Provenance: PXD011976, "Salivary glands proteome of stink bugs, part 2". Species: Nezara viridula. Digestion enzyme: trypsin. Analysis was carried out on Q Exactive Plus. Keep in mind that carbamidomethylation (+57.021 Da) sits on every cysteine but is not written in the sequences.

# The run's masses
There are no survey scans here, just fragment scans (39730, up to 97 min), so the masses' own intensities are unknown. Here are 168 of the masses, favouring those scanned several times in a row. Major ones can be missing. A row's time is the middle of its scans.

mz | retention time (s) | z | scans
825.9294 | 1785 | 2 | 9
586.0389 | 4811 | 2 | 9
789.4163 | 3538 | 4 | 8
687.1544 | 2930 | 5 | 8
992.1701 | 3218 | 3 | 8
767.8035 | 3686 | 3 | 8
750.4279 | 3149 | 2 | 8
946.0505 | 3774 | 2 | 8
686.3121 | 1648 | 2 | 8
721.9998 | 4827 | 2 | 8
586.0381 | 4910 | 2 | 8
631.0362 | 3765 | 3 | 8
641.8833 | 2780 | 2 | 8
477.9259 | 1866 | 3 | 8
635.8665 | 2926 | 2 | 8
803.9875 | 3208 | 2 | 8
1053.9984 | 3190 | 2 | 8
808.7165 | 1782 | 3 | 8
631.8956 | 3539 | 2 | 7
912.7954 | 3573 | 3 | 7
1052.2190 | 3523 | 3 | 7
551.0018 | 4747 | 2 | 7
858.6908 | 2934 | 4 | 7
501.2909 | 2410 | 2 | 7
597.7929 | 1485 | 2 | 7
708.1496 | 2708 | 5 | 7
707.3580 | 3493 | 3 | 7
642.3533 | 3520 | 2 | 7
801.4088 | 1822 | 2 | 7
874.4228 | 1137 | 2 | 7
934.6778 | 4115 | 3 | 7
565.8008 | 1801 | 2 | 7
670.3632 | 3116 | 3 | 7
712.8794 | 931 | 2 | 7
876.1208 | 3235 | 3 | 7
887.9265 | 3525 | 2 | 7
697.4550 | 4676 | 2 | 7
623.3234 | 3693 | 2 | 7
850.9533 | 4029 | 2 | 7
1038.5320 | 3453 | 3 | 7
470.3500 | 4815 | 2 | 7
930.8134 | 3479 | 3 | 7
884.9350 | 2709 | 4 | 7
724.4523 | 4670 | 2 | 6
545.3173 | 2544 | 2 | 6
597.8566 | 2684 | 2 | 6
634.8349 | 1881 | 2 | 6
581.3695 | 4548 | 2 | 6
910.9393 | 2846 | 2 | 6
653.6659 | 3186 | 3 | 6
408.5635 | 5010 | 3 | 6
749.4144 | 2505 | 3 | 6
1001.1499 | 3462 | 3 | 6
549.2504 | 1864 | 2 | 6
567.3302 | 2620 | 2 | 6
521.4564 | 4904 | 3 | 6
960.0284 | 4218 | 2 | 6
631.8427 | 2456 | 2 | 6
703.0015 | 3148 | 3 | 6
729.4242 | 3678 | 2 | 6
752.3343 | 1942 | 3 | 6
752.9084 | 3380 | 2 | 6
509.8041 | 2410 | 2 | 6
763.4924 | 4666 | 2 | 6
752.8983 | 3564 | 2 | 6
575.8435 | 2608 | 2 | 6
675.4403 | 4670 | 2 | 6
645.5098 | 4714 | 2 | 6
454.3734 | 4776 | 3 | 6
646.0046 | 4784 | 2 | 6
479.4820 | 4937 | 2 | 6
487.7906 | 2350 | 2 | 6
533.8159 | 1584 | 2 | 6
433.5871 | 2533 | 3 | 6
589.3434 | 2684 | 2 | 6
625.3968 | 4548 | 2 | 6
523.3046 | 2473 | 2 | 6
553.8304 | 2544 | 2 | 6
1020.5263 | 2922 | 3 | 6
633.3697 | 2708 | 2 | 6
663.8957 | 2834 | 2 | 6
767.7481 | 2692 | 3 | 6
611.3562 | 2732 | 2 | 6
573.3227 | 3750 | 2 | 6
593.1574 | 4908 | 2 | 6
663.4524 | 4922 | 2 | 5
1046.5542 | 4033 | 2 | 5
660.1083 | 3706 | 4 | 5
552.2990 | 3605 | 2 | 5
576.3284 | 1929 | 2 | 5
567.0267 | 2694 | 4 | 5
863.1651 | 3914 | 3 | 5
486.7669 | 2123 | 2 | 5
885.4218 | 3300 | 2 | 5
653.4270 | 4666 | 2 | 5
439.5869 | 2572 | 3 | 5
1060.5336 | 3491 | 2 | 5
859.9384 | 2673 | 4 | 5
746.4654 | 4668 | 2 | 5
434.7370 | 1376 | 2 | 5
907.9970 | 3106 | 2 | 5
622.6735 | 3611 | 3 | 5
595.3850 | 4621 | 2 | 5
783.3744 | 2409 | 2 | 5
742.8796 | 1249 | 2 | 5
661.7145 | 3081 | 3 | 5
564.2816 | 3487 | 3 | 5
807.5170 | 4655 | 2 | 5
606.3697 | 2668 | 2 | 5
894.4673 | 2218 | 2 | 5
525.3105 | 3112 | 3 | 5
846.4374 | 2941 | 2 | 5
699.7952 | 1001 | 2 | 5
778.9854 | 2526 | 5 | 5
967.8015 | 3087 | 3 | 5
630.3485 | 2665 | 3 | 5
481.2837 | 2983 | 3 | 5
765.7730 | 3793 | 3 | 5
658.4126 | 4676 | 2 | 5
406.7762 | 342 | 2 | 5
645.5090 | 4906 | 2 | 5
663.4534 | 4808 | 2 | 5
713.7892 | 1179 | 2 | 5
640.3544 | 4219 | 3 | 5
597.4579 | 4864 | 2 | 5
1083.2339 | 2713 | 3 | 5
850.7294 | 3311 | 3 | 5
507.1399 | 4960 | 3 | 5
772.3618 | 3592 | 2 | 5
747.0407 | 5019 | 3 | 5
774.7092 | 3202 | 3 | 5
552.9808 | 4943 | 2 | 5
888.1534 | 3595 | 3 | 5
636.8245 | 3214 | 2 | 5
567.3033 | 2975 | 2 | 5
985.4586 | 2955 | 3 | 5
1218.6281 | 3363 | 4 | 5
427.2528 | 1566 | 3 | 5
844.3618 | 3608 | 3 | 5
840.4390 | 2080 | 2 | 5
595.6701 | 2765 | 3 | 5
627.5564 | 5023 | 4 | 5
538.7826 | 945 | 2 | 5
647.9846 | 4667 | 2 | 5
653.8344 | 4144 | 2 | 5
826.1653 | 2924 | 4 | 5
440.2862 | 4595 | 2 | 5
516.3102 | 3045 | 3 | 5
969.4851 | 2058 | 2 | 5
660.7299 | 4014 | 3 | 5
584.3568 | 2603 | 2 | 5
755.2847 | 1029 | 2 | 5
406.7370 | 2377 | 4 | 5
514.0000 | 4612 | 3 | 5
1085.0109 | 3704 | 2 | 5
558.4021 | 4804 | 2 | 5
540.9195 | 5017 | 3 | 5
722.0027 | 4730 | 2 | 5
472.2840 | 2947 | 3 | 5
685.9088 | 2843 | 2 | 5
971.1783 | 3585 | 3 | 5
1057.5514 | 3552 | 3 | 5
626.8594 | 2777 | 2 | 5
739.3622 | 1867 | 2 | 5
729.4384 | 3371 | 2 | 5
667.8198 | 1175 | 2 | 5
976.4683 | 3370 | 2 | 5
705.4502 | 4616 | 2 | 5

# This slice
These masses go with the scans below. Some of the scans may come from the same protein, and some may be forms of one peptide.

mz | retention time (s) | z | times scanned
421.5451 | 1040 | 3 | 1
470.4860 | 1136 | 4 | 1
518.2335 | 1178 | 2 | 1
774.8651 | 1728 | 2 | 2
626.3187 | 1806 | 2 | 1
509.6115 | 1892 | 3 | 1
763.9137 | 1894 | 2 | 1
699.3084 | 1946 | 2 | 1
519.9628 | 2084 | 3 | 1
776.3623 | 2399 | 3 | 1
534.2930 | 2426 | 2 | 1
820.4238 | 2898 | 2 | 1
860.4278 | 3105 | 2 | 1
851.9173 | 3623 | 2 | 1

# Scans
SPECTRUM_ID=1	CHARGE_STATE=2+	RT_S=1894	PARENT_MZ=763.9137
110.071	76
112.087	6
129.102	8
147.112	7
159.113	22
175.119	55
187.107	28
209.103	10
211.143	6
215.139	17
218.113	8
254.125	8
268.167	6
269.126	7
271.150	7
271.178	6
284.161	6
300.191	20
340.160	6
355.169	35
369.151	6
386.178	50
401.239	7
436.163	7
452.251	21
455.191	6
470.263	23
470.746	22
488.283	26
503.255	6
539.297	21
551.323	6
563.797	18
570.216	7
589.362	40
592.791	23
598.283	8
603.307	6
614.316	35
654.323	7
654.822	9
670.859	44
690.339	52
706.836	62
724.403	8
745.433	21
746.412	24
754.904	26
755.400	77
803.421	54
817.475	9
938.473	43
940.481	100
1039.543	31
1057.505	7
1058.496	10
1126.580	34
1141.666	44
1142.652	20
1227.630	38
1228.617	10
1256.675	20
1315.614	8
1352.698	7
Suggested sequence: SVITSVHLSDEALR
Assignment confidence: 99%
From: 26S proteasome non-ATPase regulatory subunit 6 (NEZAVI_LOCUS14750, A0A9P0MTT0)
What each peak is:
y1: 175.119
y4: 488.283
y5: 603.307
y6: 690.339
y7: 803.421
y8: 940.481
y8²⁺: 470.746
y10: 1126.580
y10²⁺: 563.797
y11: 1227.630
y11²⁺: 614.316
y12²⁺: 670.859
b2: 187.107
b3: 300.191
b4: 401.239
b7: 724.403
b10: 1039.543
b13: 1352.698
y2-NH3: 271.178
b5-H2O: 470.263
a2: 159.113
p-H2O²⁺: 754.904
p-NH3²⁺: 755.400
internal IT: 215.139
H immonium: 110.071
R-NH3 immonium: 112.087

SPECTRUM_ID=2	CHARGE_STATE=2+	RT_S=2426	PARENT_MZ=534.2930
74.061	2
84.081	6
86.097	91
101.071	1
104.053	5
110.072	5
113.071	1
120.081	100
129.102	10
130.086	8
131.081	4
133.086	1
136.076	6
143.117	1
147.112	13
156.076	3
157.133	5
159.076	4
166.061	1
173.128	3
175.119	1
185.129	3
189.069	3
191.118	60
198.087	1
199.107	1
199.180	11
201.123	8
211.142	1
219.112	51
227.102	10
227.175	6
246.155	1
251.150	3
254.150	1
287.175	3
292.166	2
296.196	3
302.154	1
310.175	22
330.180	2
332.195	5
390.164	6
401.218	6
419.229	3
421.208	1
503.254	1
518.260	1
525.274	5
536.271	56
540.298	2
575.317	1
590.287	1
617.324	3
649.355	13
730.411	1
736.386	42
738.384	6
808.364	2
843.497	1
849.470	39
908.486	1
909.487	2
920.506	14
Suggested sequence: FALSLPEYK
Assignment confidence: 99%
From: 26S proteasome non-ATPase regulatory subunit 6 (NEZAVI_LOCUS14750, A0A9P0MTT0)
What each peak is:
y1: 147.112
y2: 310.175
y4: 536.271
y5: 649.355
y6: 736.386
y7: 849.470
y8: 920.506
b2: 219.112
b3: 332.195
b4: 419.229
y1-H2O: 129.102
y1-NH3: 130.086
y2-H2O: 292.166
y3-H2O: 421.208
y4-H2O: 518.260
b4-H2O: 401.218
a2: 191.118
internal AL-CO: 157.133
internal LS-CO: 173.128
internal AL: 185.129
internal PE-CO: 199.107
internal LS: 201.123
internal LP: 211.142
internal PE: 227.102
internal PEY: 390.164
K-NH3 immonium: 84.081
L/I immonium: 86.097
F immonium: 120.081
Y immonium: 136.076

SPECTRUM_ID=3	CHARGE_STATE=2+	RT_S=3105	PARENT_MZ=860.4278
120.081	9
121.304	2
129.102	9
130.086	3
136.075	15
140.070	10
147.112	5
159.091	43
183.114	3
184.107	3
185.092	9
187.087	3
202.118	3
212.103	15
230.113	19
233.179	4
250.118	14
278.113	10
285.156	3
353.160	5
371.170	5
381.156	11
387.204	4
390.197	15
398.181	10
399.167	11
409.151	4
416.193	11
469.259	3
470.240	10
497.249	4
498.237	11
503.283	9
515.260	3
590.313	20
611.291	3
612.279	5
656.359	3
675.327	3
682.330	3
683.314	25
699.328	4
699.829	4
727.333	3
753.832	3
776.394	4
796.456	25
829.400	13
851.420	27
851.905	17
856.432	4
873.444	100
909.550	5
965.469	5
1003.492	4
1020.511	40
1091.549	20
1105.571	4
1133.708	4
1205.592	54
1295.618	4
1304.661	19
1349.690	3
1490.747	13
Suggested sequence: QTWVNAFPWSLNEK
Assignment confidence: 99%
From: AB hydrolase-1 domain-containing protein (NEZAVI_LOCUS9480, A0A9P0HDA9)
What each peak is:
y1: 147.112
y3: 390.197
y4: 503.283
y5: 590.313
y6: 776.394
y7: 873.444
y8: 1020.511
y9: 1091.549
y10: 1205.592
y11: 1304.661
y12: 1490.747
b2: 230.113
b3: 416.193
b4: 515.260
y1-H2O: 129.102
y1-NH3: 130.086
y8-NH3: 1003.492
b2-H2O: 212.103
b3-H2O: 398.181
b3-NH3: 399.167
b4-H2O: 497.249
b4-NH3: 498.237
b5-H2O: 611.291
b5-NH3: 612.279
b6-H2O: 682.330
b6-NH3: 683.314
b7-H2O: 829.400
a2: 202.118
p-H2O²⁺: 851.420
p-NH3²⁺: 851.905
internal VNA: 285.156
internal PWS-H2O: 353.160
internal PWS: 371.170
internal TWV: 387.204
F immonium: 120.081
W immonium: 159.091

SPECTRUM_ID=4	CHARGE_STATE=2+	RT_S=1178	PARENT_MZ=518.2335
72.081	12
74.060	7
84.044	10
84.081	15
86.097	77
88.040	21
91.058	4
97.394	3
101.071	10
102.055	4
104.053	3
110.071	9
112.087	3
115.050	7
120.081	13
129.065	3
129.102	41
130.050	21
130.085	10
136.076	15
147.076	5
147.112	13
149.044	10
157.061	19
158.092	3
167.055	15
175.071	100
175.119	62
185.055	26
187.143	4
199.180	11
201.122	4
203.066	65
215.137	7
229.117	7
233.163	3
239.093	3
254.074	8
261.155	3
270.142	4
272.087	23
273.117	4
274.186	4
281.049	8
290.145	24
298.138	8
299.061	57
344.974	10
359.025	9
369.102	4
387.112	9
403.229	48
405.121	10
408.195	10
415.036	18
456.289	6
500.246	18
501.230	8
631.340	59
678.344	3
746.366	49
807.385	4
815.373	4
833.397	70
Suggested sequence: DSSDLDLDR
Assignment confidence: 99%
From: 26S proteasome non-ATPase regulatory subunit 6 (NEZAVI_LOCUS14750, A0A9P0MTT0)
What each peak is:
y1: 175.119
y2: 290.145
y3: 403.229
y5: 631.340
y6: 746.366
y7: 833.397
b2: 203.066
b4: 405.121
y1-NH3: 158.092
y2-NH3: 273.117
y4-H2O: 500.246
y4-NH3: 501.230
y7-H2O²⁺: 408.195
b2-H2O: 185.055
b3-H2O: 272.087
b4-H2O: 387.112
a1: 88.040
a2: 175.071
internal DL-CO: 201.122
internal DL: 229.117
L/I immonium: 86.097
R-NH3 immonium: 112.087

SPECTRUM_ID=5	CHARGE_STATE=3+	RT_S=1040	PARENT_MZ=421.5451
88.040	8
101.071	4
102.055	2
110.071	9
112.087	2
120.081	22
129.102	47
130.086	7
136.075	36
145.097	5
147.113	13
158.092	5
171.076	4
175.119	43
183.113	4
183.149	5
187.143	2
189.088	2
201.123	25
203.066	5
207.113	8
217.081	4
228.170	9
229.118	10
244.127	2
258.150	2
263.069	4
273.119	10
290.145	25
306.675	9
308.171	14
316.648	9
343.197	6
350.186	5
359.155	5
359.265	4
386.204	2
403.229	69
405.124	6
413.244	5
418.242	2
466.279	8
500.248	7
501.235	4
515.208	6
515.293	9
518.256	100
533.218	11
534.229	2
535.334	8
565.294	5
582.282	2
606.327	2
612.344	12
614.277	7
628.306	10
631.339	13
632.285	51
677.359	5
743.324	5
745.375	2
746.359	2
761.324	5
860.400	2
Compared with scan 4, the neutral mass is about 227.16 Da heavier. Recurring here: scan 4's y1, y2, y3, y5 and y6. Shifted by that mass: that scan's b4 to 632.285 (b6 here).
Suggested sequence: VKDSSDLDLDR
Assignment confidence: 99%
From: 26S proteasome non-ATPase regulatory subunit 6 (NEZAVI_LOCUS14750, A0A9P0MTT0)
What each peak is:
y1: 175.119
y2: 290.145
y3: 403.229
y4: 518.256
y5: 631.339
y6: 746.359
y10²⁺: 582.282
b2: 228.170
b3: 343.197
b6: 632.285
b6²⁺: 316.648
b7: 745.375
b8: 860.400
y1-NH3: 158.092
y2-NH3: 273.119
y3-NH3: 386.204
y4-H2O: 500.248
y4-NH3: 501.235
b6-H2O: 614.277
internal DL-CO: 201.123
internal DS: 203.066
internal DL: 229.118
internal KD: 244.127
internal DSSD: 405.124
D immonium: 88.040
R-NH3 immonium: 112.087

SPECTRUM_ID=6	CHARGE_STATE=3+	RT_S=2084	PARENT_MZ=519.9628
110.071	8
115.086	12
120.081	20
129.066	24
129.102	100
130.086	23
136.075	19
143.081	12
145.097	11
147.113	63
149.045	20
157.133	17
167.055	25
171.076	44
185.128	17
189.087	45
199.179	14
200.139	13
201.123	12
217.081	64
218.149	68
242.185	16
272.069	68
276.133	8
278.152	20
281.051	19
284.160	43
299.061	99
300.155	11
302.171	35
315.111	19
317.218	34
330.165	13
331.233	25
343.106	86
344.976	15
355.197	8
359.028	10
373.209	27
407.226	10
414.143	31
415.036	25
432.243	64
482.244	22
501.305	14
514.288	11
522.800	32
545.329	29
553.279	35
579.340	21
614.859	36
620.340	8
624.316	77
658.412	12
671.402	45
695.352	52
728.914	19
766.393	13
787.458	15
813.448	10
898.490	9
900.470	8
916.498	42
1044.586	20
Suggested sequence: TDLALKEELIN(deam)GIK
Assignment confidence: 99%
From: 26S proteasome non-ATPase regulatory subunit 6 (NEZAVI_LOCUS14750, A0A9P0MTT0)
What each peak is:
y1: 147.113
y3: 317.218
y4: 432.243
y5: 545.329
y6: 658.412
y7: 787.458
y8: 916.498
y9: 1044.586
y9²⁺: 522.800
y10²⁺: 579.340
y11²⁺: 614.859
y12²⁺: 671.402
y13²⁺: 728.914
b2: 217.081
b3: 330.165
b5: 514.288
b8: 900.470
y1-H2O: 129.102
y1-NH3: 130.086
y2-H2O: 242.185
y8-H2O: 898.490
a2: 189.087
a3: 302.171
internal DLA: 300.155

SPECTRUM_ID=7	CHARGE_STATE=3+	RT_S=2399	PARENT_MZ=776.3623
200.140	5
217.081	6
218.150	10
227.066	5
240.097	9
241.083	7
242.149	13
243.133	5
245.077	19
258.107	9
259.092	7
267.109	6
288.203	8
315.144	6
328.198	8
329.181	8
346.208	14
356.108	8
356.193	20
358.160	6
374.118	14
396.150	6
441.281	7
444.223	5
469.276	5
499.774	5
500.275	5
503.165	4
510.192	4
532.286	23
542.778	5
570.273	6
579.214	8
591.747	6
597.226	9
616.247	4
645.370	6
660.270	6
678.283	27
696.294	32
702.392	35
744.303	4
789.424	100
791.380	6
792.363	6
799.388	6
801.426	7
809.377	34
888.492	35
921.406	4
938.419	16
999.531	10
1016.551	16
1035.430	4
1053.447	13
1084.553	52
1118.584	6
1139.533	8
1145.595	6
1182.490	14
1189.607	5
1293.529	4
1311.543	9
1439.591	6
Suggested sequence: EHENSVIEDEEQVSGLWQAK
Assignment confidence: 99%
From: 26S proteasome non-ATPase regulatory subunit 6 (NEZAVI_LOCUS14750, A0A9P0MTT0)
What each peak is:
y2: 218.150
y3: 346.208
y4: 532.286
y5: 645.370
y6: 702.392
y7: 789.424
y8: 888.492
y9: 1016.551
y10: 1145.595
b2: 267.109
b3: 396.150
b4: 510.192
b5: 597.226
b6: 696.294
b7: 809.377
b8: 938.419
b9: 1053.447
b10: 1182.490
b10²⁺: 591.747
b11: 1311.543
b12: 1439.591
y2-H2O: 200.140
y3-H2O: 328.198
y3-NH3: 329.181
y9-NH3: 999.531
y9-H2O²⁺: 499.774
b5-H2O: 579.214
b6-H2O: 678.283
b9-H2O: 1035.430
b11-H2O: 1293.529
internal ED-CO: 217.081
internal ED-H2O: 227.066
internal EQ-H2O: 240.097
internal EE-H2O: 241.083
internal IE: 243.133
internal ED: 245.077
internal EQ: 258.107
internal EE: 259.092
internal WQ: 315.144
internal EDE-H2O: 356.108
internal IED: 358.160
internal EDE: 374.118
internal SGLW: 444.223
y9-H2O²⁺ 13C: 500.275

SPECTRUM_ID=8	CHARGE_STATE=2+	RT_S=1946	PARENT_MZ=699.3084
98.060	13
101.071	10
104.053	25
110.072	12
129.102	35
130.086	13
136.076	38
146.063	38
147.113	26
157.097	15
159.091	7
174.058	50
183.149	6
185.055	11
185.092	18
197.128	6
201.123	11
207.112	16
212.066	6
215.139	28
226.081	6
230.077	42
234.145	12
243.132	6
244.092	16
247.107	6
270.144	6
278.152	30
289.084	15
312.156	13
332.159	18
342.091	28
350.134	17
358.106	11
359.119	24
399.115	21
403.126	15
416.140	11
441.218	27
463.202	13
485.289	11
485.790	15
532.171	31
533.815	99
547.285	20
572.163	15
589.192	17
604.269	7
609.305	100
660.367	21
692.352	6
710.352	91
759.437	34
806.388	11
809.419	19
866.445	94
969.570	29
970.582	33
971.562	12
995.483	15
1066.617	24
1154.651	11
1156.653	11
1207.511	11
Suggested sequence: (ac)-MDNEGVTPAYMK
Assignment confidence: 99%
From: 26S proteasome non-ATPase regulatory subunit 6 (NEZAVI_LOCUS14750, A0A9P0MTT0)
What each peak is:
y1: 147.113
y2: 278.152
y3: 441.218
y5: 609.305
y6: 710.352
y7: 809.419
y8: 866.445
y9: 995.483
b1: 174.058
b2: 289.084
b3: 403.126
b4: 532.171
b5: 589.192
y1-H2O: 129.102
y1-NH3: 130.086
y6-H2O: 692.352
y11-NH3²⁺: 604.269
b5-NH3: 572.163
a1: 146.063
internal GV: 157.097
internal VT: 201.123
internal NE-H2O: 226.081
internal DN: 230.077
internal NE: 244.092
internal TPA: 270.144
internal PAY: 332.159
internal DNE: 359.119
internal DNEG: 416.140
internal PAYM: 463.202
M immonium: 104.053
Y immonium: 136.076

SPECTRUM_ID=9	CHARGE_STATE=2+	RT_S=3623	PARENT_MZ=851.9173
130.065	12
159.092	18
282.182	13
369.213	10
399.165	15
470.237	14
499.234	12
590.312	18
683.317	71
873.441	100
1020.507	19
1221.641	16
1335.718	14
Against scan 3, the neutral mass is about 17.02 Da lighter. The peaks in common include that scan's y5, y7 and y8. Shifted by that mass: that scan's b3 to 399.165.
Suggested sequence: (pyro)-QTWVNAFPWSLNEK
Assignment confidence: 90%
From: AB hydrolase-1 domain-containing protein (NEZAVI_LOCUS9480, A0A9P0HDA9)
What each peak is:
y5: 590.312
y7: 873.441
y8: 1020.507
b3: 399.165
b6: 683.317
W immonium: 159.092

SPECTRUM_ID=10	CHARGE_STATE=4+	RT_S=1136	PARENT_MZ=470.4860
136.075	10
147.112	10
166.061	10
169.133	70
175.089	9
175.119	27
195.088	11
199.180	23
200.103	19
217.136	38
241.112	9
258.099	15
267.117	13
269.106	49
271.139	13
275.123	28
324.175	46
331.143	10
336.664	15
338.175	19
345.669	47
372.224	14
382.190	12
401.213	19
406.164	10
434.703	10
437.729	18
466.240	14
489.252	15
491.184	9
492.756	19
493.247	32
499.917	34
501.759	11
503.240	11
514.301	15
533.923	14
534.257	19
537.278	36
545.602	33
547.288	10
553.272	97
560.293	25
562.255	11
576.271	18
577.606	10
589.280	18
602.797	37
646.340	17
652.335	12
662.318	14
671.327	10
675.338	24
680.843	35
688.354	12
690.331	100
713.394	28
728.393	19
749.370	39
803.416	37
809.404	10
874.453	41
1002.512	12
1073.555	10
Suggested sequence: LMHHGVMAQALHSQYR
Assignment confidence: 99%
From: 26S proteasome non-ATPase regulatory subunit 6 (NEZAVI_LOCUS14750, A0A9P0MTT0)
What each peak is:
y1: 175.119
y3: 466.240
y4: 553.272
y5: 690.331
y5²⁺: 345.669
y6: 803.416
y7: 874.453
y7²⁺: 437.729
y8: 1002.512
y8²⁺: 501.759
y9: 1073.555
y9²⁺: 537.278
y10²⁺: 602.797
y11²⁺: 652.335
y12²⁺: 680.843
y13²⁺: 749.370
y13³⁺: 499.917
y14³⁺: 545.602
y15³⁺: 589.280
b3: 382.190
b5: 576.271
b6: 675.338
b6²⁺: 338.175
b9²⁺: 503.240
y5-H2O²⁺: 336.664
y8-H2O²⁺: 492.756
y8-NH3²⁺: 493.247
a2: 217.136
internal HG: 195.088
internal AQ: 200.103
internal MH-CO: 241.112
internal MH: 269.106
internal AQA: 271.139
internal HH: 275.123
internal MAQ: 331.143
internal MHH: 406.164
Y immonium: 136.075

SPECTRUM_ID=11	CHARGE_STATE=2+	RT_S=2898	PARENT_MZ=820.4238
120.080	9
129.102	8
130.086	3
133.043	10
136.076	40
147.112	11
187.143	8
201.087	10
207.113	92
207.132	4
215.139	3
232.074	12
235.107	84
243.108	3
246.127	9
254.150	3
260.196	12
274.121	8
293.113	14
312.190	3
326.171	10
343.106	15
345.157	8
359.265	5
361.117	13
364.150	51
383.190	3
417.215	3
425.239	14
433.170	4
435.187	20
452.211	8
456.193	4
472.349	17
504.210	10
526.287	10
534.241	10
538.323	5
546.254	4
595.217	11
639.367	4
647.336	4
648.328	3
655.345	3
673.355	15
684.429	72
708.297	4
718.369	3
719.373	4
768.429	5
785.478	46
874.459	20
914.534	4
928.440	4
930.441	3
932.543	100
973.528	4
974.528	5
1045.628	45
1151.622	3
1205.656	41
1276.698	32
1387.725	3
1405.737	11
Suggested sequence: AYEACIFTPDLVIK
Assignment confidence: 99%
From: AB hydrolase-1 domain-containing protein (NEZAVI_LOCUS9480, A0A9P0HDA9)
What each peak is:
y1: 147.112
y2: 260.196
y3: 359.265
y4: 472.349
y6: 684.429
y7: 785.478
y8: 932.543
y9: 1045.628
y10: 1205.656
y11: 1276.698
y12: 1405.737
b2: 235.107
b3: 364.150
b4: 435.187
b5: 595.217
b6: 708.297
y1-H2O: 129.102
y1-NH3: 130.086
y8-H2O: 914.534
y12-H2O: 1387.725
a2: 207.113
internal EA: 201.087
internal AC: 232.074
internal CI-CO: 246.127
internal CI: 274.121
internal YE: 293.113
internal PDL: 326.171
internal EAC-H2O: 343.106
internal ACI: 345.157
internal EAC: 361.117
internal PDLV: 425.239
internal PDLVI: 538.323
F immonium: 120.080
C(cam) immonium: 133.043
Y immonium: 136.076
Probable second peptide in the scan: QHIECFIAEQNLVGVAIGAACR (3+, m/z 819.41): y5 534.241, y7 718.369, y9 874.459, y10 973.528

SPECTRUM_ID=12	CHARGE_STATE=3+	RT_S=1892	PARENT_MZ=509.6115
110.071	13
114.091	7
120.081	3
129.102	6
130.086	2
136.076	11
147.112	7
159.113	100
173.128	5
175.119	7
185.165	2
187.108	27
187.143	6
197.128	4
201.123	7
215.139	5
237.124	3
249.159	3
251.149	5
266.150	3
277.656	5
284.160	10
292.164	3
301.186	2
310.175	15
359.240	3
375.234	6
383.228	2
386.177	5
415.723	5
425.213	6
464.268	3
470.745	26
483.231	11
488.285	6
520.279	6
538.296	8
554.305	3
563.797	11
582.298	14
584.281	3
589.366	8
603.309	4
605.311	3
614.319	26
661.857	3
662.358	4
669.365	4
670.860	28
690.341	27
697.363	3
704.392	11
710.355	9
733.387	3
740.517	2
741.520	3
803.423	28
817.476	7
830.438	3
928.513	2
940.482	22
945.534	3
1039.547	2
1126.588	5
Same neutral mass as scan 1, in a different charge state and at about the same time. The peaks in common include that scan's y6, y7, y8, y8²⁺, y10, y10²⁺, y11²⁺ and y12²⁺.
Suggested sequence: SVITSVHLSDEALR
Assignment confidence: 99%
From: 26S proteasome non-ATPase regulatory subunit 6 (NEZAVI_LOCUS14750, A0A9P0MTT0)
What each peak is:
y1: 175.119
y3: 359.240
y4: 488.285
y5: 603.309
y6: 690.341
y7: 803.423
y8: 940.482
y8²⁺: 470.745
y10: 1126.588
y10²⁺: 563.797
y11²⁺: 614.319
y12²⁺: 670.860
b2: 187.108
b10: 1039.547
b10²⁺: 520.279
y11-H2O²⁺: 605.311
y12-H2O²⁺: 661.857
b4-H2O: 383.228
a2: 159.113
internal LS-CO: 173.128
internal IT-CO: 187.143
internal IT-H2O: 197.128
internal LS: 201.123
internal IT: 215.139
internal HL: 251.149
internal TSVH: 425.213
H immonium: 110.071
y12-H2O²⁺ 13C: 662.358

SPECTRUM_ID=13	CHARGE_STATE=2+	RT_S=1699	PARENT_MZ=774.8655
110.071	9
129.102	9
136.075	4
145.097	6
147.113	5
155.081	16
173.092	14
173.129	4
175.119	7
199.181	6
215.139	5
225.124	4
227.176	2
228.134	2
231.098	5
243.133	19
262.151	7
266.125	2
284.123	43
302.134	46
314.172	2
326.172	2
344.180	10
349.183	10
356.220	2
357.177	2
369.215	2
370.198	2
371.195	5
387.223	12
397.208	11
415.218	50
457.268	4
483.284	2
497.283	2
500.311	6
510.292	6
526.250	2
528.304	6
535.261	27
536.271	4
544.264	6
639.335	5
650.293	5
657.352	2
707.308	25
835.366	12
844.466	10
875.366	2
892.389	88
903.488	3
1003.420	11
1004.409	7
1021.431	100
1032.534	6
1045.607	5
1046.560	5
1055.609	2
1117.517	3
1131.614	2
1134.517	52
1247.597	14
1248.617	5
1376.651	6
Suggested sequence: ATELIEGQGDWSSR
Assignment confidence: 99%
From: 26S proteasome non-ATPase regulatory subunit 6 (NEZAVI_LOCUS14750, A0A9P0MTT0)
What each peak is:
y1: 175.119
y2: 262.151
y3: 349.183
y4: 535.261
y5: 650.293
y6: 707.308
y7: 835.366
y8: 892.389
y9: 1021.431
y10: 1134.517
y11: 1247.597
y12: 1376.651
b2: 173.092
b3: 302.134
b4: 415.218
b5: 528.304
y8-NH3: 875.366
y9-H2O: 1003.420
y9-NH3: 1004.409
b2-H2O: 155.081
b3-H2O: 284.123
b4-H2O: 397.208
b5-H2O: 510.292
b6-H2O: 639.335
a2: 145.097
a4: 387.223
internal LI-CO: 199.181
internal EL-CO: 215.139
internal EL-H2O: 225.124
internal LI: 227.176
internal TE: 231.098
internal EL: 243.133
internal TEL-H2O: 326.172
internal TEL: 344.180
internal ELI: 356.220
internal TELI: 457.268

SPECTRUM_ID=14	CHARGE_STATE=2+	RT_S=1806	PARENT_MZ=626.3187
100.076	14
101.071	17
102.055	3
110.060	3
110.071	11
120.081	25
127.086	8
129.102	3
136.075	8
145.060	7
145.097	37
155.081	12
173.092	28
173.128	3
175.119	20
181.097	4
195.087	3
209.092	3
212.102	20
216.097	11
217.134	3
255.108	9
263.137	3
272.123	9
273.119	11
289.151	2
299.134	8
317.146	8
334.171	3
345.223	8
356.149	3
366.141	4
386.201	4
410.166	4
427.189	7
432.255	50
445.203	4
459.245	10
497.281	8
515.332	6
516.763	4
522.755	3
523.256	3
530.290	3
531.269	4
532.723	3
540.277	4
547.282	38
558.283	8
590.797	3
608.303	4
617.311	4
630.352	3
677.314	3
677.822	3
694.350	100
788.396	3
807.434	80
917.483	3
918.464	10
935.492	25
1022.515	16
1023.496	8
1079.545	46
Suggested sequence: ATGSQLFDSGLR
Assignment confidence: 99%
From: AB hydrolase-1 domain-containing protein (NEZAVI_LOCUS9480, A0A9P0HDA9)
What each peak is:
y1: 175.119
y3: 345.223
y4: 432.255
y5: 547.282
y6: 694.350
y7: 807.434
y8: 935.492
y9: 1022.515
y10: 1079.545
y10²⁺: 540.277
y11²⁺: 590.797
b2: 173.092
b4: 317.146
b5: 445.203
b6: 558.283
y8-H2O: 917.483
y8-NH3: 918.464
y8-H2O²⁺: 459.245
y10-H2O²⁺: 531.269
b2-H2O: 155.081
b3-H2O: 212.102
b4-H2O: 299.134
b5-H2O: 427.189
a2: 145.097
a4: 289.151
a6: 530.290
p-H2O²⁺: 617.311
internal GS: 145.060
internal SQ: 216.097
internal GSQ-H2O: 255.108
internal GSQ: 273.119
internal GSQL: 386.201
Q immonium: 101.071
F immonium: 120.081

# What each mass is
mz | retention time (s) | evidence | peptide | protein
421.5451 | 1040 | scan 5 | VKDSSDLDLDR | 26S proteasome non-ATPase regulatory subunit 6 (A0A9P0MTT0)
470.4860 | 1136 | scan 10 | LMHHGVMAQALHSQYR | 26S proteasome non-ATPase regulatory subunit 6 (A0A9P0MTT0)
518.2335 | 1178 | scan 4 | DSSDLDLDR | 26S proteasome non-ATPase regulatory subunit 6 (A0A9P0MTT0)
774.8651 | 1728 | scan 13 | ATELIEGQGDWSSR | 26S proteasome non-ATPase regulatory subunit 6 (A0A9P0MTT0)
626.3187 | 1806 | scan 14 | ATGSQLFDSGLR | AB hydrolase-1 domain-containing protein (A0A9P0HDA9)
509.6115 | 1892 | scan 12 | SVITSVHLSDEALR | 26S proteasome non-ATPase regulatory subunit 6 (A0A9P0MTT0)
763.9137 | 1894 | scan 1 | SVITSVHLSDEALR | 26S proteasome non-ATPase regulatory subunit 6 (A0A9P0MTT0)
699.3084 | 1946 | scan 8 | (ac)-MDNEGVTPAYMK | 26S proteasome non-ATPase regulatory subunit 6 (A0A9P0MTT0)
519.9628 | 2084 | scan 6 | TDLALKEELIN(deam)GIK | 26S proteasome non-ATPase regulatory subunit 6 (A0A9P0MTT0)
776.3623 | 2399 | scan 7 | EHENSVIEDEEQVSGLWQAK | 26S proteasome non-ATPase regulatory subunit 6 (A0A9P0MTT0)
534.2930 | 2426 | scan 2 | FALSLPEYK | 26S proteasome non-ATPase regulatory subunit 6 (A0A9P0MTT0)
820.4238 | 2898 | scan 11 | AYEACIFTPDLVIK | AB hydrolase-1 domain-containing protein (A0A9P0HDA9)
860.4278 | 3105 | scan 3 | QTWVNAFPWSLNEK | AB hydrolase-1 domain-containing protein (A0A9P0HDA9)
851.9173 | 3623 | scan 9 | (pyro)-QTWVNAFPWSLNEK | AB hydrolase-1 domain-containing protein (A0A9P0HDA9)

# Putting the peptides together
- Scans 1, 2, 4, 5, 6, 7, 8, 10, 12 and 13: 9 peptides of 26S proteasome non-ATPase regulatory subunit 6 (NEZAVI_LOCUS14750, A0A9P0MTT0). These scans cover residues 1-12, 18-40, 81-100, 159-172, 235-250 and 349-373 of its 400 residues.
- Scans 3, 9, 11 and 14: 3 peptides of AB hydrolase-1 domain-containing protein (NEZAVI_LOCUS9480, A0A9P0HDA9). These scans cover residues 197-210, 238-251 and 265-276 of its 322 residues.